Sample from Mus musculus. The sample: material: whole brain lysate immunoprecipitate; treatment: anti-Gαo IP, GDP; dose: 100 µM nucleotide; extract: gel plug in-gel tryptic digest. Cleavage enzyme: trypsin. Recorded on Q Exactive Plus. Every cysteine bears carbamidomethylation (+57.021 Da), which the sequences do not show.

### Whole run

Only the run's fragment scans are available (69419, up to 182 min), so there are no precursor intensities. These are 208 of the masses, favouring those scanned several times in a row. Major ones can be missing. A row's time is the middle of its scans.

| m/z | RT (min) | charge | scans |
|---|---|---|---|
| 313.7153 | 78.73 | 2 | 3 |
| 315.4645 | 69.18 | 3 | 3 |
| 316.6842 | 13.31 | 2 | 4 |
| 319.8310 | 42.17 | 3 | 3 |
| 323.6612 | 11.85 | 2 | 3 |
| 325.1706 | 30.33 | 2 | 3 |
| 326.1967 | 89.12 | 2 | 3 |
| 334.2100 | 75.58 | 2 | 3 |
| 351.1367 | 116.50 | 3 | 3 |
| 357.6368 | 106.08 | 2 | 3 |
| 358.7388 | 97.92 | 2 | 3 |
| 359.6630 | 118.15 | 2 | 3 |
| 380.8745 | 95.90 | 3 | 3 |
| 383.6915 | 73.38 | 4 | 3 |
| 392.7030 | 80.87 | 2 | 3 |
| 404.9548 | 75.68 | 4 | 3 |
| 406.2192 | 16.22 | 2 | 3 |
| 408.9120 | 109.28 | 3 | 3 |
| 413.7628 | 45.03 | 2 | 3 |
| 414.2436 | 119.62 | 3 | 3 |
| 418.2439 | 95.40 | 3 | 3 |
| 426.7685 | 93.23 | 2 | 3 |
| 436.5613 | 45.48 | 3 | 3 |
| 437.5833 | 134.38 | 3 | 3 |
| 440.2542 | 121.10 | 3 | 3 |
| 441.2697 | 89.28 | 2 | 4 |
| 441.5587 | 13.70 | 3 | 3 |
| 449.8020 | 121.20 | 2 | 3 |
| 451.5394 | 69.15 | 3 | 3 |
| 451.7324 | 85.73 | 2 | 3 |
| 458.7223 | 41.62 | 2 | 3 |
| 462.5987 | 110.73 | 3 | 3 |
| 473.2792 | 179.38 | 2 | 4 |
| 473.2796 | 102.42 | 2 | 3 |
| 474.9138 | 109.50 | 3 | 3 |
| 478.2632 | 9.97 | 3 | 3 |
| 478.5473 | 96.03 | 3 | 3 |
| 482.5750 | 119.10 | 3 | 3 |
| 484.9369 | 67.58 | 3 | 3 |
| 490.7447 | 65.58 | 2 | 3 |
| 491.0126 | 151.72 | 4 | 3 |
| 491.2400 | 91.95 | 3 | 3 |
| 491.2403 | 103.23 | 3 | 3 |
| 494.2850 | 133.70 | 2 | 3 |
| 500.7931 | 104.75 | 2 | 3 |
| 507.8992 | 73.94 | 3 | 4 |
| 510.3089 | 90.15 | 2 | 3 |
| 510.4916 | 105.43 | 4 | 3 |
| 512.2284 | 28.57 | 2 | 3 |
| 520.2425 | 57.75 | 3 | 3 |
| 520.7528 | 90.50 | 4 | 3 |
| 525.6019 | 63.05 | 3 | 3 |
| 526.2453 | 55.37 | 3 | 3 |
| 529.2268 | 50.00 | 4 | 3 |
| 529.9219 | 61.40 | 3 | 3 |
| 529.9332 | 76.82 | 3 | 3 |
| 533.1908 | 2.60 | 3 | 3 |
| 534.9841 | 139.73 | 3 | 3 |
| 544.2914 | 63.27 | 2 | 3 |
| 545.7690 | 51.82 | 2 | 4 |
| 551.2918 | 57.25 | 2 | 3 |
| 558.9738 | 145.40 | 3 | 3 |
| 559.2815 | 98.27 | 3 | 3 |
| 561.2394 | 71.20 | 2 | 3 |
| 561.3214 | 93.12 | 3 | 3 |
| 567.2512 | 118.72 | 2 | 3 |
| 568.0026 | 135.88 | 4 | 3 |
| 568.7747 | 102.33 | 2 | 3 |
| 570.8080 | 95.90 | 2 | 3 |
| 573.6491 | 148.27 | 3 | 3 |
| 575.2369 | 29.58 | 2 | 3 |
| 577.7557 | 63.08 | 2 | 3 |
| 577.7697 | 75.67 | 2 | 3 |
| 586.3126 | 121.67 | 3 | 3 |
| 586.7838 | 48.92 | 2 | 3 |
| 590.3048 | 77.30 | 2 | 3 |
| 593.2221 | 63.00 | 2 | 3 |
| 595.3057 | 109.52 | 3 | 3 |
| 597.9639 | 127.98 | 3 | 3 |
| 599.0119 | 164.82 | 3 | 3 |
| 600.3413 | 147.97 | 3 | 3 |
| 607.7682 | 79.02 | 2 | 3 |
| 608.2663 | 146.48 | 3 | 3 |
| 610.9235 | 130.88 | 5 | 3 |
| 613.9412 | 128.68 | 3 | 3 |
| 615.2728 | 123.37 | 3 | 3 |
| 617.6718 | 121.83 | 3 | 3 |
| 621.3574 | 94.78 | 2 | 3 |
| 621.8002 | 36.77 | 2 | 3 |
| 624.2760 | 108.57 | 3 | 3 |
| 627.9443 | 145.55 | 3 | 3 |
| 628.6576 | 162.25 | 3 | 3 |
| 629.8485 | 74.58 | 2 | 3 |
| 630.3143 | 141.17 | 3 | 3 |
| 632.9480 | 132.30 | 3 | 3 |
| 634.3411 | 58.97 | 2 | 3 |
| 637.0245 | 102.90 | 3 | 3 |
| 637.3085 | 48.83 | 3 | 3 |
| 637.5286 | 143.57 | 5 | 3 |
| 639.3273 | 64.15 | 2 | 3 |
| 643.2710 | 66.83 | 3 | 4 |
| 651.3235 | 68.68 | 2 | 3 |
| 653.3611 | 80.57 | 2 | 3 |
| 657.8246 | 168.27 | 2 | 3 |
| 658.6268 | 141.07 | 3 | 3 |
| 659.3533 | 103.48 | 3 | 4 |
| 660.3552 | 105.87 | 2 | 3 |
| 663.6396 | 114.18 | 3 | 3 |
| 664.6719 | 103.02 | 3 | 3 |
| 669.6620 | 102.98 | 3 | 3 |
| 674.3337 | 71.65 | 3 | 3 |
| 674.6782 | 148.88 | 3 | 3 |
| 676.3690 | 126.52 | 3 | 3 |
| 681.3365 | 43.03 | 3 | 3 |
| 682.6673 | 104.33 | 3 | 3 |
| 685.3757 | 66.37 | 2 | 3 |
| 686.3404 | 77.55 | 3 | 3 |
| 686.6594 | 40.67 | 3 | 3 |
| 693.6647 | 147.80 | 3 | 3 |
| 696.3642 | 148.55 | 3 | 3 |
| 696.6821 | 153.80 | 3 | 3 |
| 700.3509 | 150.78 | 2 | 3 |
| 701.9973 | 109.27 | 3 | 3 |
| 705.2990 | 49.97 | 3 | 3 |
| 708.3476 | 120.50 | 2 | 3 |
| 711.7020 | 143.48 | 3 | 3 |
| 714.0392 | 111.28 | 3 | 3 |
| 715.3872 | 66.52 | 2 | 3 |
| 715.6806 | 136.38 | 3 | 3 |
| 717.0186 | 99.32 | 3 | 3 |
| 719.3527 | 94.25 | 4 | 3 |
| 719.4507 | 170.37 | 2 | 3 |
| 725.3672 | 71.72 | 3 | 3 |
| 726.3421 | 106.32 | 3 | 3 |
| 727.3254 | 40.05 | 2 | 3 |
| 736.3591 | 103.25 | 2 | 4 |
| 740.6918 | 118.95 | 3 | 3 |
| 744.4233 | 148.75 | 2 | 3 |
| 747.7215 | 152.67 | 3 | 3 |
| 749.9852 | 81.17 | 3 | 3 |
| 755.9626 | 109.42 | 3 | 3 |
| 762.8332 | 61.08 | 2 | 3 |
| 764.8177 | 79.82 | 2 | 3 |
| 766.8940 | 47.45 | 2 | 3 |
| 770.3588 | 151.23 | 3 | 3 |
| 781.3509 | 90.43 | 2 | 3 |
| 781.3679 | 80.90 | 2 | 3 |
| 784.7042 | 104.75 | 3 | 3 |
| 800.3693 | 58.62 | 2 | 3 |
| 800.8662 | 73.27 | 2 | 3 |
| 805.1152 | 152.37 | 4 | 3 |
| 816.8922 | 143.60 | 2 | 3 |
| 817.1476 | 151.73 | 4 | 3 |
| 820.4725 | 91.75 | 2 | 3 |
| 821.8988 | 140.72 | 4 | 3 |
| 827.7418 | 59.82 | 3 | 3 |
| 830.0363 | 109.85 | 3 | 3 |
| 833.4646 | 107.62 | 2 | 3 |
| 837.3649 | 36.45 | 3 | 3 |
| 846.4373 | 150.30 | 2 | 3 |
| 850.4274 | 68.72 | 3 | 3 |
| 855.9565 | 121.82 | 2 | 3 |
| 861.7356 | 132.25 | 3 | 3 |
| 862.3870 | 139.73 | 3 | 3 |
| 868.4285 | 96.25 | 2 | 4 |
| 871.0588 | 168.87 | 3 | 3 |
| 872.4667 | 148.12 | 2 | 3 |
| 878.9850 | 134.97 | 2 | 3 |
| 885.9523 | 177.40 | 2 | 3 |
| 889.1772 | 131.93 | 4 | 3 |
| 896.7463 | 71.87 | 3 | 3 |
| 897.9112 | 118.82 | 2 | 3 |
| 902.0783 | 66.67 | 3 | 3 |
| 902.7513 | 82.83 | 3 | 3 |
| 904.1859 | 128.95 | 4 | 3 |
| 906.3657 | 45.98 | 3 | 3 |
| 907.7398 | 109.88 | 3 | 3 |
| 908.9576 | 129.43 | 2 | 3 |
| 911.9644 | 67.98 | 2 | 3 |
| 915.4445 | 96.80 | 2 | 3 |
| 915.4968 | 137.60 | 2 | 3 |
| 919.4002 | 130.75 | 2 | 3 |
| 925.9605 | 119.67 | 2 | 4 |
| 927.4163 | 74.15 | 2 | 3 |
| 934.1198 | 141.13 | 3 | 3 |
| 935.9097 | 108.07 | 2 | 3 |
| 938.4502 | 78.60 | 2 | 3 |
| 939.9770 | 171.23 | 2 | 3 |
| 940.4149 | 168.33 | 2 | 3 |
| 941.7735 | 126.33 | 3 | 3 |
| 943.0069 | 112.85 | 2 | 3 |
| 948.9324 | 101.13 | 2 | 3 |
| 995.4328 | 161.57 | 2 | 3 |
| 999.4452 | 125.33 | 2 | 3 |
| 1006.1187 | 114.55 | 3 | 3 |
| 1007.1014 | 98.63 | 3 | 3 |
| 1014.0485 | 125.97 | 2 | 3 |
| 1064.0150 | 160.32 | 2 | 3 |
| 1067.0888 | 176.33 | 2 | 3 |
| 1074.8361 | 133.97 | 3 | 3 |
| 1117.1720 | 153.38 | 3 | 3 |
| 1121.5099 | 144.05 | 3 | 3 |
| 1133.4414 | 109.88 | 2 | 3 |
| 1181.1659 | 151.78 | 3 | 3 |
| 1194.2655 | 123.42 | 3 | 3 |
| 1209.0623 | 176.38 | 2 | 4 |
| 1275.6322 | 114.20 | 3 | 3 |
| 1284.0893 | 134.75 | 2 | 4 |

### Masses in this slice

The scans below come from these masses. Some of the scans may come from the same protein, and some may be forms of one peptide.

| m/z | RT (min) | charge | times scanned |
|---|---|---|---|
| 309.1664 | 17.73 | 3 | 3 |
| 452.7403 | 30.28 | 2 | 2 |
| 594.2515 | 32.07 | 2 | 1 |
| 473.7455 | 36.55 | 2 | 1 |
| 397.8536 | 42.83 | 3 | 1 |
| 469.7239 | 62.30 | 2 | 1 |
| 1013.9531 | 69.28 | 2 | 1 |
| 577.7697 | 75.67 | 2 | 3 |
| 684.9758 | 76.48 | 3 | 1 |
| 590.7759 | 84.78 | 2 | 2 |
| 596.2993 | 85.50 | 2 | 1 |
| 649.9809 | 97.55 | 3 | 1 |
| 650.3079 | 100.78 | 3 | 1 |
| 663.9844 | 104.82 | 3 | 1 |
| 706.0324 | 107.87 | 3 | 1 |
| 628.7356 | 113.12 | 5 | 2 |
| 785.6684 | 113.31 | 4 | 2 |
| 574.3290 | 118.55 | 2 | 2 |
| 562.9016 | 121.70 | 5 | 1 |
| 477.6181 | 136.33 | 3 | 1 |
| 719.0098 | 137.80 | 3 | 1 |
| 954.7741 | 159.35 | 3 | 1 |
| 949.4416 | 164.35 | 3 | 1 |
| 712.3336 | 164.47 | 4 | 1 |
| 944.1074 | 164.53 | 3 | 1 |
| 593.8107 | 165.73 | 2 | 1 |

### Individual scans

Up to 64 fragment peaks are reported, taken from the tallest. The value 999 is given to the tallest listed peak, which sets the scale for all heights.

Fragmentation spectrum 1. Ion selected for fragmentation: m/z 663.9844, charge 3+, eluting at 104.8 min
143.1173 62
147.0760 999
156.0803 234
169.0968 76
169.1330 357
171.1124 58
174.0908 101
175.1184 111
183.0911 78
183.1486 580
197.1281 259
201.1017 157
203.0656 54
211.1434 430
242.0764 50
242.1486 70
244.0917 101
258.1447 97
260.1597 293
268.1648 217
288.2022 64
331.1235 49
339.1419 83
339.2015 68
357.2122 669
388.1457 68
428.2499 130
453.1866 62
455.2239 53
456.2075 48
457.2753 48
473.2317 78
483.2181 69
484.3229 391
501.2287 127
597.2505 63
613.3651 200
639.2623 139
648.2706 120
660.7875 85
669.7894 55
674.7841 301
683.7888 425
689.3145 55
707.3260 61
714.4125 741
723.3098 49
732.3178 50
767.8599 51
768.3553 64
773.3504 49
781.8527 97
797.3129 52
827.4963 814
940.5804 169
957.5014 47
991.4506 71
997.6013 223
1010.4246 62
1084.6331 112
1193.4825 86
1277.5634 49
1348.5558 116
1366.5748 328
Proposed peptide: (ac)-WQNVHFHCSGAPVAPLQ
Confidence: 90%
From: Calcium/calmodulin-dependent protein kinase type II subunit beta (Camk2b, P28652)
Interpreted peaks: {"147.08": "y1", "201.10": "a1", "242.15": "y2-H2O", "260.16": "y2", "268.16": "int. APV", "339.14": "b2-H2O", "339.20": "y3-H2O", "357.21": "y3", "428.25": "y4", "453.19": "b3-H2O", "639.26": "b10-H2O(2+)", "648.27": "b10(2+)", "674.78": "b11-H2O(2+)", "683.79": "b11(2+)", "689.31": "b5-H2O", "707.33": "b5", "723.31": "b12-H2O(2+)", "732.32": "b12(2+)", "781.85": "b13(2+)", "991.45": "b7", "1348.56": "b11-H2O", "1366.57": "b11"}

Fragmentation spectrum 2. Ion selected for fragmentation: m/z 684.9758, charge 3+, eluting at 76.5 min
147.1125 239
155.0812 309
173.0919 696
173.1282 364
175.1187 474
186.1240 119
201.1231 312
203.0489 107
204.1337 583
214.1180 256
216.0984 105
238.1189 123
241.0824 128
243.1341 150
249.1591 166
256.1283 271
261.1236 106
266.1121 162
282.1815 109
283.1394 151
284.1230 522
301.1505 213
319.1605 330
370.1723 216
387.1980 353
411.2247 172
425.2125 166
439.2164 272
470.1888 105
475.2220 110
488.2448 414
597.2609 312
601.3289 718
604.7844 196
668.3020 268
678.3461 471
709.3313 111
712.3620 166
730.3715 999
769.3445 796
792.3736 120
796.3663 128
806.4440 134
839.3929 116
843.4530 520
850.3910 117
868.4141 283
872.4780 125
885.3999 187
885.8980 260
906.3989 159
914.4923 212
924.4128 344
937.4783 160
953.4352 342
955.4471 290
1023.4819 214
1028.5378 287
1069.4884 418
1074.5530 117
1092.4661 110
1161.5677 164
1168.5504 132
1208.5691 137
Proposed peptide: (+26)-EQADYCVSHMKPYVDGK
Confidence: 85%
Next best: something unlisted (prob. 15%)
From: Spectrin alpha chain, non-erythrocytic 1 (Sptan1, P16546)
Interpreted peaks: {"147.11": "y1", "186.12": "y2-H2O", "204.13": "y2", "256.13": "a2", "266.11": "b2-H2O", "284.12": "b2", "301.15": "y3-H2O", "319.16": "y3", "470.19": "b4", "678.35": "y6", "792.37": "y13(2+)", "806.44": "y7", "885.40": "y15(2+)", "885.90": "y15(2+) isotope", "937.48": "y8", "1161.57": "y10"}

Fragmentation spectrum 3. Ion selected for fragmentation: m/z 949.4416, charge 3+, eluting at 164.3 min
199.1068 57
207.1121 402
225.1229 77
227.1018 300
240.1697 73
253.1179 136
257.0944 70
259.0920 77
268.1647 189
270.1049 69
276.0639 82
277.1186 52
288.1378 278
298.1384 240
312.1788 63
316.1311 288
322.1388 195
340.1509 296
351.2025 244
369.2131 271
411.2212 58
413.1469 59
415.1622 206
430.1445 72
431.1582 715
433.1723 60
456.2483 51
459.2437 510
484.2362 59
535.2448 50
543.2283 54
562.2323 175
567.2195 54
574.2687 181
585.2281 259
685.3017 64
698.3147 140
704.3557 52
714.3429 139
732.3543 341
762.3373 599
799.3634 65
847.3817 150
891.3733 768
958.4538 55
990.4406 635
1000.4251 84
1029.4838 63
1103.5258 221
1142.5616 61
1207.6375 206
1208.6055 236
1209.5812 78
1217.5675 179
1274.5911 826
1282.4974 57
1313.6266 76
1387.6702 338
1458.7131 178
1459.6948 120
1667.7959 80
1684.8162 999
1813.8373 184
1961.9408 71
Proposed peptide: (ac)-ICDPGLTSFEPEALGNLVEGMDFHR
Confidence: 90%
From: Calcium/calmodulin-dependent protein kinase type II subunit beta (Camk2b, P28652)
Interpreted peaks: {"199.11": "int. EP-CO", "227.10": "int. EP", "268.16": "int. PGL", "270.10": "int. DPG", "276.06": "int. CD", "277.12": "int. FE", "288.14": "a2", "298.14": "int. PEA", "312.18": "y2", "316.13": "b2", "369.21": "int. PGLT", "411.22": "int. PEAL", "413.15": "b3-H2O", "431.16": "b3", "459.24": "y3", "567.22": "b5-H2O", "574.27": "y4", "585.23": "b5", "698.31": "b6", "762.34": "y6", "799.36": "b7", "891.37": "y7", "990.44": "y8", "1103.53": "y9", "1217.57": "y10", "1274.59": "y11", "1387.67": "y12", "1458.71": "y13", "1667.80": "y15-NH3", "1684.82": "y15", "1813.84": "y16"}

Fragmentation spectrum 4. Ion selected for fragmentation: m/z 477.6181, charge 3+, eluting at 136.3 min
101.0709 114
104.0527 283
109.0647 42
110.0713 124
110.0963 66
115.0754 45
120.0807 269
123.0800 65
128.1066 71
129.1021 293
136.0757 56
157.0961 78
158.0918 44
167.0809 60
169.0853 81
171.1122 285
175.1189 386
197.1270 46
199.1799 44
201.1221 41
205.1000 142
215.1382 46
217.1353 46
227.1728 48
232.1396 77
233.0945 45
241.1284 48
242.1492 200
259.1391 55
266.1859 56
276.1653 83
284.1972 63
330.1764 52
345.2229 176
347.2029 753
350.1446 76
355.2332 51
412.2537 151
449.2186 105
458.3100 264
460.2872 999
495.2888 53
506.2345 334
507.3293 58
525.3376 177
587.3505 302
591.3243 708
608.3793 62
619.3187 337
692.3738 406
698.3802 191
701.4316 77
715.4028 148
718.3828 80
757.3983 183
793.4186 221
Proposed peptide: (ac)-LKGAILTTMLATR
Confidence: 85%
Next best: something unlisted (prob. 15%)
From: Calcium/calmodulin-dependent protein kinase type II subunit beta (Camk2b, P28652) (or a close relative)
Interpreted peaks: {"104.05": "imm M", "128.11": "a1", "158.09": "y1-NH3", "171.11": "b3(2+)", "175.12": "y1", "197.13": "int. LT-H2O", "199.18": "int. IL-CO", "205.10": "int. TM-CO", "215.14": "int. LT", "227.17": "int. IL", "233.09": "int. TM", "242.15": "int. GAI", "259.14": "y2-NH3", "266.19": "b2-H2O", "276.17": "y2", "284.20": "b2", "330.18": "y3-NH3", "347.20": "y3", "355.23": "int. GAIL", "412.25": "b4", "460.29": "y4", "507.33": "b5-H2O", "525.34": "b5", "591.32": "y5", "692.37": "y6", "793.42": "y7"}

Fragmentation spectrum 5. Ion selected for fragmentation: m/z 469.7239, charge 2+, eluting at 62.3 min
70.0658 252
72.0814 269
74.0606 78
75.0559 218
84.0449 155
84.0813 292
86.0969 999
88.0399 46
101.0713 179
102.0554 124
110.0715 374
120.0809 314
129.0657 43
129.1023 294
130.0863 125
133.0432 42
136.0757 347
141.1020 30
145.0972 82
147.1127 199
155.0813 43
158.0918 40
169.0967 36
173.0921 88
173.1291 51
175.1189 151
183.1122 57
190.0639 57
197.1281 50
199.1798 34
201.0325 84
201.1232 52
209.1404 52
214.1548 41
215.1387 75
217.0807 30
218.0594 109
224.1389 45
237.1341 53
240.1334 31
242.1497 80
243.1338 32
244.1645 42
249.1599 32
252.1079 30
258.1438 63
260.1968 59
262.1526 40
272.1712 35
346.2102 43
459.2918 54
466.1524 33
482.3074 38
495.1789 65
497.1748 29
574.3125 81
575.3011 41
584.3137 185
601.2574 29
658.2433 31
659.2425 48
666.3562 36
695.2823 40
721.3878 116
Proposed peptide: GCFDLAQK
Confidence: 99%
From: Regulator of G-protein signaling 3 (Rgs3, Q9DC04)
Interpreted peaks: {"84.04": "imm Q-NH3", "84.08": "imm K-NH3", "86.10": "imm L/I", "88.04": "imm D", "101.07": "imm Q", "120.08": "imm F", "129.10": "y1-H2O", "130.09": "y1-NH3", "133.04": "imm C(cam)", "147.11": "y1", "190.06": "a2", "218.06": "b2", "258.14": "y2-NH3", "346.21": "y3", "459.29": "y4", "721.39": "y6"}

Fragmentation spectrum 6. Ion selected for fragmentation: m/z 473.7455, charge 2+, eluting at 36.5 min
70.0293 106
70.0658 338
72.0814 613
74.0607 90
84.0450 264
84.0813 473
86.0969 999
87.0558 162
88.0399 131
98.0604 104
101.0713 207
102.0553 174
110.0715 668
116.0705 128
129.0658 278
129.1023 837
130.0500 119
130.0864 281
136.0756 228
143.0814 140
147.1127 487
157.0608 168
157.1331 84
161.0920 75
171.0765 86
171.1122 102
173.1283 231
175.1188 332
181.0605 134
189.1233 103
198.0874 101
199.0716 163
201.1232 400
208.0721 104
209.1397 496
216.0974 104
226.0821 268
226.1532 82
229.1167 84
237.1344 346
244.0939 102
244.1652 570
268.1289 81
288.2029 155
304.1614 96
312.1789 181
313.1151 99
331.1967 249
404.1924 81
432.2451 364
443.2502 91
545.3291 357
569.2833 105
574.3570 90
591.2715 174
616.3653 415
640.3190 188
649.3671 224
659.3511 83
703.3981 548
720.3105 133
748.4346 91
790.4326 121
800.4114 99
Proposed peptide: (ac)-NSSAITSPK
Confidence: 90%
From: Calcium/calmodulin-dependent protein kinase type II subunit beta (Camk2b, P28652)
Interpreted peaks: {"70.07": "imm P", "74.06": "imm T", "84.08": "imm K-NH3", "86.10": "imm L/I", "87.06": "imm N", "129.07": "a1", "129.10": "y1-H2O", "130.09": "y1-NH3", "147.11": "y1", "157.06": "b1", "216.10": "a2", "226.08": "b2-H2O", "226.15": "y2-H2O", "244.09": "b2", "244.17": "y2", "313.12": "b3-H2O", "331.20": "y3", "432.25": "y4", "545.33": "y5", "616.37": "y6", "703.40": "y7", "790.43": "y8"}

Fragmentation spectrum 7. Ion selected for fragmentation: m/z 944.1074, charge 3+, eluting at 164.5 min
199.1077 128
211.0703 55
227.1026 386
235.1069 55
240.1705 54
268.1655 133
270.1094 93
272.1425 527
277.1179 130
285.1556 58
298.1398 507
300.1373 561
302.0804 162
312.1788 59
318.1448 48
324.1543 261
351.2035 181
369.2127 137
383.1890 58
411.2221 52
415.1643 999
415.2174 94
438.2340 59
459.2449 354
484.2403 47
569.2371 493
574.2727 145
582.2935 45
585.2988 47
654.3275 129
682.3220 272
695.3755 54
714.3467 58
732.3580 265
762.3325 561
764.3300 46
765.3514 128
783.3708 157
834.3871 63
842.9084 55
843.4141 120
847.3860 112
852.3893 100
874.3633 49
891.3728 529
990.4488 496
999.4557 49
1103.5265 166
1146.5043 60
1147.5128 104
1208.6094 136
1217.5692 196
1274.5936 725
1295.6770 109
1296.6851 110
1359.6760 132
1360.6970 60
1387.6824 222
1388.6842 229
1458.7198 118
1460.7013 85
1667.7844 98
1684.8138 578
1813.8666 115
Compared with scan 3, the neutral mass is about 16.00 Da lighter. Recurring here: that scan's y8, y9, y10, y11, y12, y13, y15 and y16. Shifted by that mass: that scan's b2 to 300.14, b3 to 415.16, b5 to 569.24, b6 to 682.32, b7 to 783.37.
Proposed peptide: (+26)-ICDPGLTSFEPEALGNLVEGMDFHR
Confidence: 90%
From: Calcium/calmodulin-dependent protein kinase type II subunit beta (Camk2b, P28652)
Interpreted peaks: {"199.11": "int. EP-CO", "227.10": "int. EP", "235.11": "int. SF", "268.17": "int. PGL", "270.11": "int. DPG", "272.14": "a2", "277.12": "int. FE", "285.16": "int. LGN", "298.14": "int. PEA", "300.14": "b2", "312.18": "y2", "369.21": "int. PGLT", "383.19": "int. DPGL", "411.22": "int. PEAL", "415.16": "b3", "459.24": "y3", "569.24": "b5", "574.27": "y4", "654.33": "a6", "682.32": "b6", "762.33": "y6", "765.35": "b7-H2O", "783.37": "b7", "834.39": "y15-NH3(2+)", "842.91": "y15(2+)", "852.39": "b8-H2O", "874.36": "y7-NH3", "891.37": "y7", "990.45": "y8", "999.46": "b9-H2O", "1103.53": "y9", "1146.50": "b10", "1217.57": "y10", "1274.59": "y11", "1387.68": "y12", "1388.68": "y12 isotope", "1458.72": "y13", "1667.78": "y15-NH3", "1684.81": "y15", "1813.87": "y16"}

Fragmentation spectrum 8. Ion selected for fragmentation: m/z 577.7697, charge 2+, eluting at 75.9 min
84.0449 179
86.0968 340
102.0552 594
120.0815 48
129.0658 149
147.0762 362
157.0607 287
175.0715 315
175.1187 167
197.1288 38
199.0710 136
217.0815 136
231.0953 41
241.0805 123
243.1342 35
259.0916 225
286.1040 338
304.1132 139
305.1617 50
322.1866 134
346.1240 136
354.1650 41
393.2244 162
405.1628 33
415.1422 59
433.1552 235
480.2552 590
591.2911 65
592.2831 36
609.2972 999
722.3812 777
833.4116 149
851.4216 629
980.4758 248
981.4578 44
Proposed peptide: SSEEIESAFR
Confidence: 99%
From: Spectrin alpha chain, non-erythrocytic 1 (Sptan1, P16546)
Interpreted peaks: {"84.04": "imm E-H2O", "86.10": "imm L/I", "102.06": "imm E", "120.08": "imm F", "147.08": "a2", "157.06": "b2-H2O", "175.07": "b2", "175.12": "y1", "199.07": "int. SE-H2O", "217.08": "int. SE", "231.10": "int. EE-CO", "241.08": "int. EE-H2O", "243.13": "int. EI", "259.09": "int. EE", "286.10": "b3-H2O", "304.11": "b3", "305.16": "y2-NH3", "322.19": "y2", "346.12": "int. SEE", "393.22": "y3", "405.16": "a4", "415.14": "b4-H2O", "433.16": "b4", "480.26": "y4", "591.29": "y5-H2O", "609.30": "y5", "722.38": "y6", "833.41": "y7-H2O", "851.42": "y7"}

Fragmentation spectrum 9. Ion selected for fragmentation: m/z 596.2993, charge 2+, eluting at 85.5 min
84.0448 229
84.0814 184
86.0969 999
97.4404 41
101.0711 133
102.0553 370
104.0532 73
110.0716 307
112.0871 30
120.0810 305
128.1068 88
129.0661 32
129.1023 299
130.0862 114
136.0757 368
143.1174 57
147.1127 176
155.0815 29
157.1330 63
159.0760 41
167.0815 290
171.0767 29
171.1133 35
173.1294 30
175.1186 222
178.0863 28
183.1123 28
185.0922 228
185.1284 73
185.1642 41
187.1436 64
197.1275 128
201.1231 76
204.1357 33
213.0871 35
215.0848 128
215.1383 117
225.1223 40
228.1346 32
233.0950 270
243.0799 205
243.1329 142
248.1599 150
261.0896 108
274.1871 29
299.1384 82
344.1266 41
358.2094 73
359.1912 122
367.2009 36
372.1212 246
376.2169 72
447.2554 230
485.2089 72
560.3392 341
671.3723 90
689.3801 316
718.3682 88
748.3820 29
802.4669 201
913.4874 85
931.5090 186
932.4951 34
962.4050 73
Proposed peptide: EMELELAQTK
Confidence: 99%
From: Rab GTPase-activating protein 1 (Rabgap1, A2AWA9) (or a close relative)
Interpreted peaks: {"84.04": "imm E-H2O", "84.08": "imm K-NH3", "86.10": "imm L/I", "101.07": "imm Q", "102.06": "a1", "104.05": "imm M", "129.10": "y1-H2O", "130.09": "y1-NH3", "147.11": "y1", "157.13": "int. LA-CO", "185.13": "int. LA", "215.14": "int. EL-CO", "225.12": "int. EL-H2O", "233.10": "a2", "243.08": "b2-H2O", "243.13": "int. EL", "248.16": "y2", "261.09": "b2", "358.21": "y3-H2O", "359.19": "y3-NH3", "372.12": "b3-H2O", "376.22": "y3", "447.26": "y4", "485.21": "b4-H2O", "560.34": "y5", "671.37": "y6-H2O", "689.38": "y6", "802.47": "y7", "931.51": "y8"}

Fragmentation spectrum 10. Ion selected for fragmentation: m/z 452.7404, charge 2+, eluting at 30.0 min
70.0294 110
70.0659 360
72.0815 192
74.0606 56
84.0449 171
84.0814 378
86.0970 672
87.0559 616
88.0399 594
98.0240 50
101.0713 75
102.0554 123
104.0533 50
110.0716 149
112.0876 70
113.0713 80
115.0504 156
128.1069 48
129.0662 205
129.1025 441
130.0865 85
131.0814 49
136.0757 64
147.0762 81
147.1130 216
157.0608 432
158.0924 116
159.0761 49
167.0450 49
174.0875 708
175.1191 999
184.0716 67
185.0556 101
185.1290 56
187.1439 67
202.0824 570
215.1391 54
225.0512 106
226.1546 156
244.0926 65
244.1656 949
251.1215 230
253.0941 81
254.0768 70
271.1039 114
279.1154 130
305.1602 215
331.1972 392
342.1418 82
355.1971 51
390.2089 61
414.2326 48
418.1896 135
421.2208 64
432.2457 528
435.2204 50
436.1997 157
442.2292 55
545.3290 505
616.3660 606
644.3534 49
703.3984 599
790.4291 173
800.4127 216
Compared with scan 6, the neutral mass is about 42.01 Da lighter. Recurring here: scan 6's y1, y2, y3, y4, y5, y6, y7 and y8. Shifted by that mass: scan 6's b2 to 202.08.
Proposed peptide: NSSAITSPK
Confidence: 99%
From: Calcium/calmodulin-dependent protein kinase type II subunit beta (Camk2b, P28652)
Interpreted peaks: {"70.07": "imm P", "74.06": "imm T", "84.08": "imm K-NH3", "86.10": "imm L/I", "87.06": "a1", "129.10": "y1-H2O", "130.09": "y1-NH3", "131.08": "int. SA-CO", "147.11": "y1", "159.08": "int. SA", "174.09": "a2", "184.07": "b2-H2O", "185.06": "b2-NH3", "185.13": "int. AI", "187.14": "int. IT-CO", "202.08": "b2", "215.14": "int. IT", "226.15": "y2-H2O", "244.17": "y2", "271.10": "b3-H2O", "331.20": "y3", "342.14": "b4-H2O", "414.23": "y4-H2O", "432.25": "y4", "545.33": "y5", "616.37": "y6", "703.40": "y7", "790.43": "y8"}

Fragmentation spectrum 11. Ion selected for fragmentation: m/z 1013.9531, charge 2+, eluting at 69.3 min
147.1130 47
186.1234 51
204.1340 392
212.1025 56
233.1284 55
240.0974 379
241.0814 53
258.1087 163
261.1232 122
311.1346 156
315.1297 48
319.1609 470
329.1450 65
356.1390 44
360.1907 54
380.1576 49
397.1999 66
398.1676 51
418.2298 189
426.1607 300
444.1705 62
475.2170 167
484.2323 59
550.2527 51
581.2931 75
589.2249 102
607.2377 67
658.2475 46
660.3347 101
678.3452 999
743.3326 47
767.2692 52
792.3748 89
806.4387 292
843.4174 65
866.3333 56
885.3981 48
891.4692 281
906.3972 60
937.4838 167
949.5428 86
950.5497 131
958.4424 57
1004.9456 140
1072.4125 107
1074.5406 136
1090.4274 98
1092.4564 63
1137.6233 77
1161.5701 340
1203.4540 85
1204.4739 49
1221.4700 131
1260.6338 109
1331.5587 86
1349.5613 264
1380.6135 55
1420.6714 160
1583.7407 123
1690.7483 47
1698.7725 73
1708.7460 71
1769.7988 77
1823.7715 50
Compared with scan 2, this peptide measures about 26.01 Da lighter. Recurring here: scan 2's y2, y3, y6, y7, y8, y10, y13(2+) and y15(2+). Shifted by that mass: that scan's b2 to 258.11, b4 to 444.17.
Proposed peptide: EQADYCVSHMKPYVDGK
Confidence: 99%
From: Spectrin alpha chain, non-erythrocytic 1 (Sptan1, P16546)
Interpreted peaks: {"147.11": "y1", "186.12": "y2-H2O", "204.13": "y2", "233.13": "int. PY-CO", "240.10": "b2-H2O", "241.08": "b2-NH3", "258.11": "b2", "261.12": "int. PY", "311.13": "b3-H2O", "315.13": "int. QAD", "319.16": "y3", "329.15": "b3", "356.14": "int. SHM", "360.19": "int. PYV", "397.20": "int. HMK", "418.23": "y4", "426.16": "b4-H2O", "444.17": "b4", "475.22": "int. PYVD", "484.23": "int. SHMK", "581.29": "y5", "589.22": "b5-H2O", "607.24": "b5", "660.33": "y6-H2O", "678.35": "y6", "767.27": "b6", "792.37": "y13(2+)", "806.44": "y7", "866.33": "b7", "885.40": "y15(2+)", "937.48": "y8", "1004.95": "prec-H2O(2+)", "1072.41": "b9-H2O", "1074.54": "y9", "1090.43": "b9", "1161.57": "y10", "1203.45": "b10-H2O", "1221.47": "b10", "1260.63": "y11", "1331.56": "b11-H2O", "1349.56": "b11", "1420.67": "y12", "1583.74": "y13", "1690.75": "b14-H2O", "1698.77": "y14", "1708.75": "b14", "1769.80": "y15", "1823.77": "b15"}

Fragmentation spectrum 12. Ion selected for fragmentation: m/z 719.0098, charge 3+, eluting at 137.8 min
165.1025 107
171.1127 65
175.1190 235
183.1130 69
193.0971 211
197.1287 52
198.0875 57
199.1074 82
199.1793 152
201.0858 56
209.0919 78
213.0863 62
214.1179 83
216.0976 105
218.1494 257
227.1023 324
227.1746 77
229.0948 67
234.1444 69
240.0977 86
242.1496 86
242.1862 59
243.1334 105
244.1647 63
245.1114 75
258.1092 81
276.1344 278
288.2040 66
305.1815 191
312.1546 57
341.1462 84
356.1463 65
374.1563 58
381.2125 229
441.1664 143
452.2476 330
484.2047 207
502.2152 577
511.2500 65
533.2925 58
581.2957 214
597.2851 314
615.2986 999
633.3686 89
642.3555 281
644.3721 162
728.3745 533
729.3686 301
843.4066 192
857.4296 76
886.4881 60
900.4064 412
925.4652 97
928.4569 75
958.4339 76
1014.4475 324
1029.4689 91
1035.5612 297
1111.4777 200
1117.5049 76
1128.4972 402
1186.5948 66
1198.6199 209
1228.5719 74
Proposed peptide: (ac)-TTEQLIEAVNNGDFEAYAK
Confidence: 90%
From: Calcium/calmodulin-dependent protein kinase type II subunit beta (Camk2b, P28652)
Interpreted peaks: {"171.11": "int. AV", "199.18": "int. LI-CO", "201.09": "int. EA", "214.12": "int. VN", "218.15": "y2", "227.10": "b2-H2O", "227.17": "int. LI", "229.09": "int. NN", "240.10": "int. EQ-H2O", "242.15": "int. QL", "243.13": "int. IE", "245.11": "b2", "258.11": "int. EQ", "356.15": "b3-H2O", "374.16": "b3", "381.21": "y3", "452.25": "y4", "484.20": "b4-H2O", "502.22": "b4", "581.30": "y5", "597.29": "b5-H2O", "615.30": "b5", "728.37": "b6", "857.43": "b7", "900.41": "y8", "928.46": "b8", "1014.45": "y9", "1111.48": "y10-NH3", "1128.50": "y10"}

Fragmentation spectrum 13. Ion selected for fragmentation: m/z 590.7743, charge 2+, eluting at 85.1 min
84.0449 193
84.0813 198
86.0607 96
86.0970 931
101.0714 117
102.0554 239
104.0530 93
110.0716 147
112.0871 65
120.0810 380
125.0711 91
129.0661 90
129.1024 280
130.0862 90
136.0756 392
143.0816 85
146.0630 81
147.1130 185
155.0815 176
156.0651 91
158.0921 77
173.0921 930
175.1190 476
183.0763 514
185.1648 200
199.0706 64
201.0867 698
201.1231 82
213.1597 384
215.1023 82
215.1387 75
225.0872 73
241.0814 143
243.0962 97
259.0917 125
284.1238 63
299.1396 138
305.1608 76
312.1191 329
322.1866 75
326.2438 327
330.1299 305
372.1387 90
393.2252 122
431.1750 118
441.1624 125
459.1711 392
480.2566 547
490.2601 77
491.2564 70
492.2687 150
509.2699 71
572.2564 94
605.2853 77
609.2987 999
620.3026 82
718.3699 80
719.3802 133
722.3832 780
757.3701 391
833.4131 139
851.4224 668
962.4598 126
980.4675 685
Against scan 8, the neutral mass is about 26.01 Da heavier. Recurring here: that scan's y1, y2, y3, y4, y5, y6 and y7. Moved by the same mass: scan 8's b2 to 201.09, b3 to 330.13, b4 to 459.17.
Proposed peptide: (+26)-SSEEIESAFR
Confidence: 85%
Next best: something unlisted (prob. 15%)
From: Spectrin alpha chain, non-erythrocytic 1 (Sptan1, P16546)
Interpreted peaks: {"84.04": "imm E-H2O", "86.06": "a1", "86.10": "imm L/I", "102.06": "imm E", "112.09": "imm R-NH3", "120.08": "imm F", "158.09": "y1-NH3", "173.09": "a2", "175.12": "y1", "183.08": "b2-H2O", "201.09": "b2", "241.08": "int. EE-H2O", "259.09": "int. EE", "305.16": "y2-NH3", "312.12": "b3-H2O", "322.19": "y2", "330.13": "b3", "393.23": "y3", "431.18": "a4", "441.16": "b4-H2O", "459.17": "b4", "480.26": "y4", "572.26": "b5", "609.30": "y5", "722.38": "y6", "833.41": "y7-H2O", "851.42": "y7", "962.46": "y8-H2O", "980.47": "y8"}

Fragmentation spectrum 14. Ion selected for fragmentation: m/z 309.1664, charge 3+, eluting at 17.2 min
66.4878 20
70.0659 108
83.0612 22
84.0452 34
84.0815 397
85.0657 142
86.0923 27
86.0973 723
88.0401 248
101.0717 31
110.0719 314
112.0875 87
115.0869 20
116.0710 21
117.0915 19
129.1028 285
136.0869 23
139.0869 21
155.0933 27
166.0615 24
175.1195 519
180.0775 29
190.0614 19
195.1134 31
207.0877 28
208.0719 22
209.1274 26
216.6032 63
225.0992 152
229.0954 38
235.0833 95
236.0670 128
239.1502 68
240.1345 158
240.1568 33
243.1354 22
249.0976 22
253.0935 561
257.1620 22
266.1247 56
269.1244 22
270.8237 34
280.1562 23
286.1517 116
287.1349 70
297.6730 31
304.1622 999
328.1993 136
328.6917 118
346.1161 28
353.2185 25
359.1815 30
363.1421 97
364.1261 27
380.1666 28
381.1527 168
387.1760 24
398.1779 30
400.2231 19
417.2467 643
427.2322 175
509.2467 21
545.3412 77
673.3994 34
Proposed peptide: DHQKLER
Confidence: 99%
From: Calcium/calmodulin-dependent protein kinase type II subunit beta (Camk2b, P28652) (or a close relative)
Interpreted peaks: {"84.05": "imm E-H2O", "84.08": "imm K-NH3", "86.10": "imm L/I", "88.04": "a1", "101.07": "imm Q", "110.07": "imm H", "112.09": "imm R-NH3", "175.12": "y1", "209.13": "y3(2+)", "225.10": "a2", "235.08": "b2-H2O", "243.14": "int. LE", "253.09": "b2", "257.16": "int. QK", "266.12": "int. HQ", "270.82": "y6(3+)", "286.15": "y2-H2O", "287.13": "y2-NH3", "304.16": "y2", "328.20": "y5-H2O(2+)", "328.69": "y5-NH3(2+)", "363.14": "b3-H2O", "364.13": "b3-NH3", "381.15": "b3", "400.22": "y3-NH3", "417.25": "y3", "509.25": "b4", "545.34": "y4", "673.40": "y5"}

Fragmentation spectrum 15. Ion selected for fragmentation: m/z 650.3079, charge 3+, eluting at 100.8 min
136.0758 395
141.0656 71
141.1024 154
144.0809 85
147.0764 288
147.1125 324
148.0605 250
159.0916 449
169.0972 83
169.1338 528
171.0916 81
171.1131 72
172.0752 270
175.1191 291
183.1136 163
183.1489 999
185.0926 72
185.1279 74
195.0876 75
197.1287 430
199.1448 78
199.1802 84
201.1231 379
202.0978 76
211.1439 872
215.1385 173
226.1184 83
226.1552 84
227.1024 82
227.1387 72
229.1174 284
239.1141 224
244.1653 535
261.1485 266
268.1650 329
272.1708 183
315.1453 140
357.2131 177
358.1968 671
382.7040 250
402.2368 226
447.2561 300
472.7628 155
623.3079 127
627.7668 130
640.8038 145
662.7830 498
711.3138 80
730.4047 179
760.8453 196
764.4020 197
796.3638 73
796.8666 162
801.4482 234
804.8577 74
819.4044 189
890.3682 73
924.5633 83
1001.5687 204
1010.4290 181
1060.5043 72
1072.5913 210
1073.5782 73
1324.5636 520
Proposed peptide: WQNVHFHCSGAPVAPLQ(deam)
Confidence: 85%
Next best: something unlisted (prob. 15%)
From: Calcium/calmodulin-dependent protein kinase type II subunit beta (Camk2b, P28652)
Interpreted peaks: {"148.06": "y1", "159.09": "imm W", "226.12": "int. GAP", "268.17": "int. APV", "315.15": "b2", "358.20": "y3", "662.78": "b11(2+)", "711.31": "b12(2+)", "760.85": "b13(2+)", "796.36": "b14(2+)", "1324.56": "b11"}

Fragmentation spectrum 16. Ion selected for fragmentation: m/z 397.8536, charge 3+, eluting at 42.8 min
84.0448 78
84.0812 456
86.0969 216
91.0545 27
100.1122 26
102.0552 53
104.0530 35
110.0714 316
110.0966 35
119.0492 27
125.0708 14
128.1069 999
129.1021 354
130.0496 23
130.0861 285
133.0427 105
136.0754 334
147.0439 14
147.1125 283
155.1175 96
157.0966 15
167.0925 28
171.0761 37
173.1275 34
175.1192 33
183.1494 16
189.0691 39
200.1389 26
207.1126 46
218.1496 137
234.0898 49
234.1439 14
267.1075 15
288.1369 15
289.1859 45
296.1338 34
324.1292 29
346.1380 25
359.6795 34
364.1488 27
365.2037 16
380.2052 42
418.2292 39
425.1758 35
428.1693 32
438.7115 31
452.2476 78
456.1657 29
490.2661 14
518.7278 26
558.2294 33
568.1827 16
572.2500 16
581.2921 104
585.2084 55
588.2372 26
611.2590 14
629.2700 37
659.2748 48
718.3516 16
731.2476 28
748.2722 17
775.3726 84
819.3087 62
Proposed peptide: (ac)-LCTGHEYAAK
Confidence: 90%
From: Calcium/calmodulin-dependent protein kinase type II subunit beta (Camk2b, P28652)
Interpreted peaks: {"84.04": "imm E-H2O", "84.08": "imm K-NH3", "86.10": "imm L/I", "102.06": "imm E", "110.07": "imm H", "128.11": "a1", "129.10": "y1-H2O", "130.09": "y1-NH3", "133.04": "imm C(cam)", "136.08": "imm Y", "147.11": "y1", "200.14": "y2-H2O", "218.15": "y2", "267.11": "int. HE", "288.14": "a2", "289.19": "y3", "296.13": "int. TGH", "324.13": "int. GHE", "346.14": "int. EYA-H2O", "359.68": "y6(2+)", "364.15": "int. EYA", "425.18": "int. TGHE", "438.71": "y8(2+)", "452.25": "y4", "456.17": "int. CTGH", "518.73": "y9(2+)", "581.29": "y5", "611.26": "b5", "718.35": "y6", "775.37": "y7"}

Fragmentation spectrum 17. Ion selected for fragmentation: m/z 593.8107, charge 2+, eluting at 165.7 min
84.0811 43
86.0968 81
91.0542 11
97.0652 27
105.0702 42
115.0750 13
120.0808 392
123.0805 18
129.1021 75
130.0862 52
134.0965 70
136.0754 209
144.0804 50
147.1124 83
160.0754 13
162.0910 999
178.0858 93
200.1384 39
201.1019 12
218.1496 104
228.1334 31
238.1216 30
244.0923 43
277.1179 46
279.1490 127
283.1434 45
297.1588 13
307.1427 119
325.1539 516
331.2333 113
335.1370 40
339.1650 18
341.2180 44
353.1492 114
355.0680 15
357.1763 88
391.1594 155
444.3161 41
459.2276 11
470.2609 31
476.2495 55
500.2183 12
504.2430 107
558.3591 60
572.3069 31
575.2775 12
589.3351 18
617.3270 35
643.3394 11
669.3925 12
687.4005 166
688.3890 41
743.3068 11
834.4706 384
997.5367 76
Proposed peptide: (ac)-FYFENLLAK
Confidence: 85%
Next best: something unlisted (prob. 15%)
From: Calcium/calmodulin-dependent protein kinase type II subunit beta (Camk2b, P28652)
Interpreted peaks: {"84.08": "imm K-NH3", "86.10": "imm L/I", "120.08": "imm F", "129.10": "y1-H2O", "130.09": "y1-NH3", "136.08": "imm Y", "147.11": "y1", "162.09": "a1", "200.14": "y2-H2O", "218.15": "y2", "228.13": "int. NL", "244.09": "int. EN", "277.12": "int. FE", "325.15": "a2", "331.23": "y3", "335.14": "b2-H2O", "339.17": "int. ENL-H2O", "341.22": "int. NLL", "353.15": "b2", "357.18": "int. ENL", "391.16": "int. FEN", "444.32": "y4", "470.26": "int. ENLL", "500.22": "b3", "504.24": "int. FENL", "558.36": "y5", "669.39": "y6-H2O", "687.40": "y6", "743.31": "b5", "834.47": "y7", "997.54": "y8"}

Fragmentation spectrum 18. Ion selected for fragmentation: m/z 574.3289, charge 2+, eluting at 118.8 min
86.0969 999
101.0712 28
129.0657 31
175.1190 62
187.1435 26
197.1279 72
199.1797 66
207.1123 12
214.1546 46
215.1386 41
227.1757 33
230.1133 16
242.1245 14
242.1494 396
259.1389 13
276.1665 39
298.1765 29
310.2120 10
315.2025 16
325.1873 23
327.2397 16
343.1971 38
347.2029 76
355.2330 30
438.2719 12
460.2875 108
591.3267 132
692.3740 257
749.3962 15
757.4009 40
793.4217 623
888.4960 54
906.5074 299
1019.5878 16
Relative to scan 4, this peptide measures about 283.19 Da lighter. Recurring here: scan 4's y1, y2, y3, y4, y5, y6 and y7. Shifted by that mass: scan 4's b4 to 129.07 (b2 here), b5 to 242.15 (b3 here).
Proposed peptide: GAILTTMLATR
Confidence: 99%
From: Calcium/calmodulin-dependent protein kinase type II subunit beta (Camk2b, P28652) (or a close relative)
Interpreted peaks: {"86.10": "imm L/I", "101.07": "a2", "129.07": "b2", "175.12": "y1", "187.14": "int. LT-CO", "197.13": "int. LT-H2O", "199.18": "int. IL-CO", "214.15": "a3", "215.14": "int. LT", "227.18": "int. IL", "242.15": "b3", "259.14": "y2-NH3", "276.17": "y2", "327.24": "a4", "347.20": "y3", "355.23": "b4", "438.27": "b5-H2O", "460.29": "y4", "591.33": "y5", "692.37": "y6", "793.42": "y7", "888.50": "y8-H2O", "906.51": "y8", "1019.59": "y9"}

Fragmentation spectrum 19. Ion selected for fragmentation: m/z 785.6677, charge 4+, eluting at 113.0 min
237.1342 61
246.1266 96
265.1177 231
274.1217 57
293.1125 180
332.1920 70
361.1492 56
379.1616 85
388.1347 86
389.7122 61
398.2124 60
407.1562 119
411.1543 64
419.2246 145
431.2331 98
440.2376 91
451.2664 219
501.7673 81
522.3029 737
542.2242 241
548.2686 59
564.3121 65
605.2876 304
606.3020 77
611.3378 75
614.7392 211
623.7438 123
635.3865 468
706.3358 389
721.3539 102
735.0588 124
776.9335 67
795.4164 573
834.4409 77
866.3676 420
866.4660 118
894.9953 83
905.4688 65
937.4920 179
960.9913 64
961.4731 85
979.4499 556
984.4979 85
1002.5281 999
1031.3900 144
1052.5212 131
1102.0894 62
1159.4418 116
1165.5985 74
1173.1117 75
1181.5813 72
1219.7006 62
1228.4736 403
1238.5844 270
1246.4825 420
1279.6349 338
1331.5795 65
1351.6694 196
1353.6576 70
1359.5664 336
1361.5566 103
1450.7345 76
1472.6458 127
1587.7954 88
Proposed peptide: NSKPIHTTILNPHVHVIGEDAACIAYIR
Confidence: 99%
From: Calcium/calmodulin-dependent protein kinase type II subunit beta (Camk2b, P28652) (or a close relative)
Interpreted peaks: {"389.71": "b7(2+)", "398.21": "y6(2+)", "431.23": "b8-H2O(2+)", "440.24": "b8(2+)", "451.27": "y3", "522.30": "y4", "635.39": "y5", "735.06": "b20(3+)", "776.93": "b14(2+)", "795.42": "y6", "895.00": "b16(2+)", "937.49": "y8", "960.99": "y17(2+)", "1052.52": "y9", "1102.09": "b20(2+)", "1173.11": "b22(2+)", "1238.58": "y11", "1351.67": "y12", "1450.73": "y13", "1587.80": "y14"}

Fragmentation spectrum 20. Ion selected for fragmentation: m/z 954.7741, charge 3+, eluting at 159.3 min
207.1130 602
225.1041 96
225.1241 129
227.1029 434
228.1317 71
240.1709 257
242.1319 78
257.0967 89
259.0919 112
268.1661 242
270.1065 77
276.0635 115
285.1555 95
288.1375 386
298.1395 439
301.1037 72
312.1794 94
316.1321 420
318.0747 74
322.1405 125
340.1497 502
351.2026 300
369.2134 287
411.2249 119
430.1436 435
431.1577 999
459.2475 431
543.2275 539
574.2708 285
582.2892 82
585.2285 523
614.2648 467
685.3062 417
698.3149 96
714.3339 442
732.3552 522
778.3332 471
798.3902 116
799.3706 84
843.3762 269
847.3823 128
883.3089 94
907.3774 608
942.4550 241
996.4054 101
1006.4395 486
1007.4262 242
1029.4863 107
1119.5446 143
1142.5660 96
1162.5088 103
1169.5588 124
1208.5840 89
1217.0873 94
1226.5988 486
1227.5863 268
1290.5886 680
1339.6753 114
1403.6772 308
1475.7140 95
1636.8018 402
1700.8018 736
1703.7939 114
Compared with scan 3, this peptide measures about 16.00 Da heavier. The peaks in common include that scan's b2, b3, b5, b6, b7, y2, y3 and y4. Shifted by that mass: scan 3's y6 to 778.33, y7 to 907.38, y8 to 1006.44, y9 to 1119.54, y11 to 1290.59.
Proposed peptide: (ac)-ICDPGLTSFEPEALGNLVEGM(ox)DFHR
Confidence: 90%
From: Calcium/calmodulin-dependent protein kinase type II subunit beta (Camk2b, P28652)
Interpreted peaks: {"268.17": "int. PGL", "270.11": "int. DPG", "285.16": "int. LGN", "288.14": "a2", "298.14": "int. PEA", "312.18": "y2", "316.13": "b2", "369.21": "int. PGLT", "411.22": "int. PEAL", "431.16": "b3", "459.25": "y3", "574.27": "y4", "582.29": "int. PEALGN", "585.23": "b5", "698.31": "b6", "714.33": "y6-CH4SO", "778.33": "y6", "799.37": "b7", "843.38": "y7-CH4SO", "907.38": "y7", "1006.44": "y8", "1119.54": "y9", "1162.51": "b10", "1226.60": "y11-CH4SO", "1290.59": "y11", "1339.68": "y12-CH4SO", "1403.68": "y12", "1636.80": "y15-CH4SO", "1700.80": "y15"}

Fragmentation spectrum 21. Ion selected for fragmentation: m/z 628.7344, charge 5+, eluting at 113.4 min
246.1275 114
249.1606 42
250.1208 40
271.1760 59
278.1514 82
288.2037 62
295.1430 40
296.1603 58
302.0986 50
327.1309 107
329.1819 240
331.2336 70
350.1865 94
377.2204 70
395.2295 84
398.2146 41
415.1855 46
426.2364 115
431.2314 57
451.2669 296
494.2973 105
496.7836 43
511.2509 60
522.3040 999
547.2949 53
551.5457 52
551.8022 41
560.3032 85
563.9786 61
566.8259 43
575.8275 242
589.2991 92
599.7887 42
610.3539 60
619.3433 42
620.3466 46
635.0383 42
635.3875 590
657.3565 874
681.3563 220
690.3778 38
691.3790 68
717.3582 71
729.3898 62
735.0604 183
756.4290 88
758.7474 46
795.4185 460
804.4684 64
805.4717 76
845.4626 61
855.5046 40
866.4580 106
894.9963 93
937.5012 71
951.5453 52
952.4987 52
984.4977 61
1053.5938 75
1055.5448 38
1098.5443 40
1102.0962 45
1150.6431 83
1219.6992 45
The same neutral mass as scan 19, at another charge and at about the same time. Shared peaks include scan 19's b20(2+), b20(3+), y3, y4, y5, y6, y6(2+) and y8.
Proposed peptide: NSKPIHTTILNPHVHVIGEDAACIAYIR
Confidence: 90%
From: Calcium/calmodulin-dependent protein kinase type II subunit beta (Camk2b, P28652) (or a close relative)
Interpreted peaks: {"271.18": "y2-NH3", "288.20": "y2", "302.10": "int. GED", "398.21": "y6(2+)", "415.19": "int. IGED", "431.23": "b8-H2O(2+)", "451.27": "y3", "496.78": "b9(2+)", "522.30": "y4", "563.98": "b15(3+)", "610.35": "b11(2+)", "635.39": "y5", "717.36": "y13-NH3(2+)", "735.06": "b20(3+)", "758.75": "b21(3+)", "795.42": "y6", "845.46": "b15(2+)", "866.46": "y7", "895.00": "b16(2+)", "937.50": "y8", "951.55": "b17(2+)", "1102.10": "b20(2+)", "1219.70": "b11"}

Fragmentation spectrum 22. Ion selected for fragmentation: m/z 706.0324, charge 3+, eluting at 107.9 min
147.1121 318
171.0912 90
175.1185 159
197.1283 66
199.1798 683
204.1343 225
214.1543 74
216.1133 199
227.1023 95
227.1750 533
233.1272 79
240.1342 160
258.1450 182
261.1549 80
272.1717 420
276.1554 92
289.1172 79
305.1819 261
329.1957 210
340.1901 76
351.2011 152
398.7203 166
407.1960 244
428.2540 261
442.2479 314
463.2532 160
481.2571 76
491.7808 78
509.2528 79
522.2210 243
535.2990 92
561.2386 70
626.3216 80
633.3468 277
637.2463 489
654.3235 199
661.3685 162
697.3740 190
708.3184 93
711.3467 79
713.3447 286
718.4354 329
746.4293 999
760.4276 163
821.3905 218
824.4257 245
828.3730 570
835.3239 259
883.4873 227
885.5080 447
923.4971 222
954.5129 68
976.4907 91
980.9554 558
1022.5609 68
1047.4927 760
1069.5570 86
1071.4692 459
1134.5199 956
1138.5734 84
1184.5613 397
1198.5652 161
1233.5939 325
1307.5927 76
Proposed peptide: RPPAPNLHVSPELFCEPR
Confidence: 99%
From: Adhesion G protein-coupled receptor L1 (Adgrl1, Q80TR1)
Interpreted peaks: {"175.12": "y1", "272.17": "y2", "442.25": "b8(2+)", "491.78": "b9(2+)", "535.30": "b10(2+)", "561.24": "y4", "633.35": "b6", "708.32": "y5", "718.44": "a7", "746.43": "b7", "821.39": "y6", "883.49": "b8", "1047.49": "y8", "1134.52": "y9", "1233.59": "y10"}

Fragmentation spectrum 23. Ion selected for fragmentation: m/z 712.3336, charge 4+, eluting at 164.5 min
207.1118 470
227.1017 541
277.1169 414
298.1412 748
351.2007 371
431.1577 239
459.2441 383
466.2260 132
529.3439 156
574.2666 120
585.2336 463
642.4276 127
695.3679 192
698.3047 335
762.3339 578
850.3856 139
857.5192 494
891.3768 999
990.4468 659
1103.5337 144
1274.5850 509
Proposed peptide: (ac)-ICDPGLTSFEPEALGNLVEGMDFHR
Confidence: 40%
Next best: something unlisted (prob. 60%)
From: Calcium/calmodulin-dependent protein kinase type II subunit beta (Camk2b, P28652), if the peptide is right
Interpreted peaks: {"227.10": "int. EP", "277.12": "int. FE", "298.14": "int. PEA", "431.16": "b3", "459.24": "y3", "574.27": "y4", "585.23": "b5", "698.30": "b6", "762.33": "y6", "891.38": "y7", "990.45": "y8", "1103.53": "y9", "1274.59": "y11"}

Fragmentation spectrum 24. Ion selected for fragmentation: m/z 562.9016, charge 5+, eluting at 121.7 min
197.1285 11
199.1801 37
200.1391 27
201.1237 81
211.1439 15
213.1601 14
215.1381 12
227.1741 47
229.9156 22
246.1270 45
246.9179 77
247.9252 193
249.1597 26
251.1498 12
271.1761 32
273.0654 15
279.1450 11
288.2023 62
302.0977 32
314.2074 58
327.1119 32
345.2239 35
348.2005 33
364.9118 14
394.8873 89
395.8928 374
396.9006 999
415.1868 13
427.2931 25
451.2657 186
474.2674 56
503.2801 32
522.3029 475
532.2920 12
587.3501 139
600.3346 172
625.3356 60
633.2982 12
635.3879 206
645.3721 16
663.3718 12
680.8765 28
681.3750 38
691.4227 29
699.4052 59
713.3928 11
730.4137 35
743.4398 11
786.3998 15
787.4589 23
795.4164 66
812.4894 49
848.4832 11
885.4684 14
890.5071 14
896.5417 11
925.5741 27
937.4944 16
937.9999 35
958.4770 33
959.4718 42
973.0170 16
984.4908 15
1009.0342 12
Compared with scan 21, the neutral mass is about 329.16 Da lighter. Recurring here: scan 21's y2, y3, y4, y5, y6 and y8. Moved by the same mass, divided by the ion's charge: that scan's b15(2+) to 680.88 (b12(2+) here), b16(2+) to 730.41 (b13(2+) here), b20(3+) to 625.34 (b17(3+) here).
Proposed peptide: PIHTTILNPHVHVIGEDAACIAYIR
Confidence: 99%
From: Calcium/calmodulin-dependent protein kinase type II subunit beta (Camk2b, P28652) (or a close relative)
Interpreted peaks: {"211.14": "b2", "271.18": "y2-NH3", "288.20": "y2", "302.10": "int. GED", "348.20": "b3", "451.27": "y3", "522.30": "y4", "532.29": "b5-H2O", "625.34": "b17(3+)", "635.39": "y5", "645.37": "b6-H2O", "680.88": "b12(2+)", "681.38": "b12(2+) isotope", "730.41": "b13(2+)", "795.42": "y6", "890.51": "b8", "937.49": "y8", "973.02": "b18(2+)"}

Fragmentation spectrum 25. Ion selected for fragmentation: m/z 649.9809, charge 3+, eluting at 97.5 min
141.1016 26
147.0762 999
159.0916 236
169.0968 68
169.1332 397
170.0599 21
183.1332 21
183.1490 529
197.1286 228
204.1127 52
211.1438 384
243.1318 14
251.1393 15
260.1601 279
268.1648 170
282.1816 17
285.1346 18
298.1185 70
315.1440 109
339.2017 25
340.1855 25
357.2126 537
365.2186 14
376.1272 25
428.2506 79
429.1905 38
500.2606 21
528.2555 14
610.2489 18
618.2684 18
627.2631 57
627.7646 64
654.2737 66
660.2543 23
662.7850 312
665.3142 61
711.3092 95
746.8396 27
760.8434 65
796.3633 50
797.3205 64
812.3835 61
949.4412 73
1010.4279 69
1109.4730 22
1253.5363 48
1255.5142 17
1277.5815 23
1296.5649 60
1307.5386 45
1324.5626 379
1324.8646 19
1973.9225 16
Relative to scan 15, the neutral mass is about 0.98 Da lighter. The peaks in common include that scan's b2, b11, b11(2+), b12(2+), b13(2+) and b14(2+). Moved by the same mass: scan 15's y1 to 147.08, y3 to 357.21.
Proposed peptide: WQNVHFHCSGAPVAPLQ
Confidence: 99%
From: Calcium/calmodulin-dependent protein kinase type II subunit beta (Camk2b, P28652)
Interpreted peaks: {"141.10": "int. AP-CO", "147.08": "y1", "159.09": "imm W", "169.10": "int. AP", "169.13": "int. PV-CO", "183.15": "int. PL-CO", "197.13": "int. PV", "211.14": "int. PL", "243.13": "y2-NH3", "260.16": "y2", "268.16": "int. APV", "282.18": "int. APL", "285.13": "int. HF", "298.12": "b2-NH3", "315.14": "b2", "339.20": "y3-H2O", "340.19": "y3-NH3", "357.21": "y3", "365.22": "int. PVAP", "376.13": "int. CSGA", "428.25": "y4", "429.19": "b3", "500.26": "a4", "528.26": "b4", "627.26": "b10(2+)", "627.76": "b10(2+) isotope", "654.27": "b11-NH3(2+)", "662.79": "b11(2+)", "665.31": "b5", "711.31": "b12(2+)", "760.84": "b13(2+)", "796.36": "b14(2+)", "812.38": "b6", "949.44": "b7", "1109.47": "b8", "1253.54": "b10", "1296.56": "a11", "1307.54": "b11-NH3", "1324.56": "b11"}

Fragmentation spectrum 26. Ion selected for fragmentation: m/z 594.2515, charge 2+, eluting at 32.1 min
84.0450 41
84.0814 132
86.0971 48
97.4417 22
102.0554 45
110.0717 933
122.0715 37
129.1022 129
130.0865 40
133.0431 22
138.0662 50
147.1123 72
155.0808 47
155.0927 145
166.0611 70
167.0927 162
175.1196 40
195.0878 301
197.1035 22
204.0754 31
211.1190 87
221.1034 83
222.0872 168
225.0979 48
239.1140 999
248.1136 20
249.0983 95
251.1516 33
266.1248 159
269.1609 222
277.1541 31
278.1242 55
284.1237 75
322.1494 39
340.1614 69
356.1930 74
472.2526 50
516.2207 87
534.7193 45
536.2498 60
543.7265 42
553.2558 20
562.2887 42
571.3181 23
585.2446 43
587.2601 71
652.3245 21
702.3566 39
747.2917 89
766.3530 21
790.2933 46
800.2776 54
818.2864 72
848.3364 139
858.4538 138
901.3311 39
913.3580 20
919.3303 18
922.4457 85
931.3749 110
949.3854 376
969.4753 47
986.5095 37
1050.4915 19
Proposed peptide: THTTCACSHL
Confidence: 99%
From: Adhesion G protein-coupled receptor L1 (Adgrl1, Q80TR1)
Interpreted peaks: {"86.10": "imm L/I", "110.07": "imm H", "133.04": "imm C(cam)", "197.10": "int. SH-CO", "211.12": "a2", "221.10": "b2-H2O", "225.10": "int. SH", "239.11": "b2", "251.15": "y2-H2O", "269.16": "y2", "322.15": "b3-H2O", "340.16": "b3", "356.19": "y3", "516.22": "y4", "534.72": "y9-H2O(2+)", "543.73": "y9(2+)", "585.24": "prec-H2O(2+)", "587.26": "y5", "747.29": "y6", "848.34": "y7", "901.33": "b8-H2O", "931.37": "y8-H2O", "949.39": "y8"}

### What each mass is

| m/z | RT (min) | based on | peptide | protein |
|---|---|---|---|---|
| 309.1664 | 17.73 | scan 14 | DHQKLER | Camk2b (or a close relative) |
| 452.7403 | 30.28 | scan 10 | NSSAITSPK | Camk2b |
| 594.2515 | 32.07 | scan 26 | THTTCACSHL | Adgrl1 |
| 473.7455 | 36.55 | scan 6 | (ac)-NSSAITSPK | Camk2b |
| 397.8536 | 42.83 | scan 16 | (ac)-LCTGHEYAAK | Camk2b |
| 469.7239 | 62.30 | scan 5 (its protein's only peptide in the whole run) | GCFDLAQK | Rgs3 (rests on one peptide) |
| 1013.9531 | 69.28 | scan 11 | EQADYCVSHMKPYVDGK | Sptan1 |
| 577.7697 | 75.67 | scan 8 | SSEEIESAFR | Sptan1 |
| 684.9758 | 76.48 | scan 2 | (+26)-EQADYCVSHMKPYVDGK | Sptan1 |
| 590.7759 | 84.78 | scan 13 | (+26)-SSEEIESAFR | Sptan1 |
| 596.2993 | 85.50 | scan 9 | EMELELAQTK | Rabgap1 (or a close relative) |
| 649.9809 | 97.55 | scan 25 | WQNVHFHCSGAPVAPLQ | Camk2b |
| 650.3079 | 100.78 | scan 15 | WQNVHFHCSGAPVAPLQ(deam) | Camk2b |
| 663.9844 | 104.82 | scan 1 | (ac)-WQNVHFHCSGAPVAPLQ | Camk2b |
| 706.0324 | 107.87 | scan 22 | RPPAPNLHVSPELFCEPR | Adgrl1 |
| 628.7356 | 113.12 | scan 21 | NSKPIHTTILNPHVHVIGEDAACIAYIR | Camk2b (or a close relative) |
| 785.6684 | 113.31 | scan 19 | NSKPIHTTILNPHVHVIGEDAACIAYIR | Camk2b (or a close relative) |
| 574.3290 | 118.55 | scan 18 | GAILTTMLATR | Camk2b (or a close relative) |
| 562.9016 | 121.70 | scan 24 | PIHTTILNPHVHVIGEDAACIAYIR | Camk2b (or a close relative) |
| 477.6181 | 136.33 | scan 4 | (ac)-LKGAILTTMLATR | Camk2b (or a close relative) |
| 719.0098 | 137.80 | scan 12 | (ac)-TTEQLIEAVNNGDFEAYAK | Camk2b |
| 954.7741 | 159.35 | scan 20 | (ac)-ICDPGLTSFEPEALGNLVEGM(ox)DFHR | Camk2b |
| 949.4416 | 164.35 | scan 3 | (ac)-ICDPGLTSFEPEALGNLVEGMDFHR | Camk2b |
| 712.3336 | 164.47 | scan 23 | (ac)-ICDPGLTSFEPEALGNLVEGMDFHR (only a guess) | Camk2b, if the peptide is right |
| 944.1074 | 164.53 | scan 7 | (+26)-ICDPGLTSFEPEALGNLVEGMDFHR | Camk2b |
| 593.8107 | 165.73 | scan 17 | (ac)-FYFENLLAK | Camk2b |

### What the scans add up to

- Scans 1, 3, 4, 6, 7, 10, 12, 14, 15, 16, 17, 18, 19, 20, 21, 24 and 25: 11 peptides of Calcium/calmodulin-dependent protein kinase type II subunit beta (Camk2b, P28652). These scans cover residues 34-43, 54-60, 300-312, 361-369, 417-497 and 526-542 of its 542 residues. 5 of the peptides could also come from a close relative. Scan 23 may belong here too.
- Scans 2, 8, 11 and 13: 2 peptides of Spectrin alpha chain, non-erythrocytic 1 (Sptan1, P16546). These scans cover residues 2405-2414 and 2436-2452 of its 2472 residues.
- Scans 22 and 26: 2 peptides of Adhesion G protein-coupled receptor L1 (Adgrl1, Q80TR1). These scans cover residues 461-478 and 823-832 of its 1466 residues.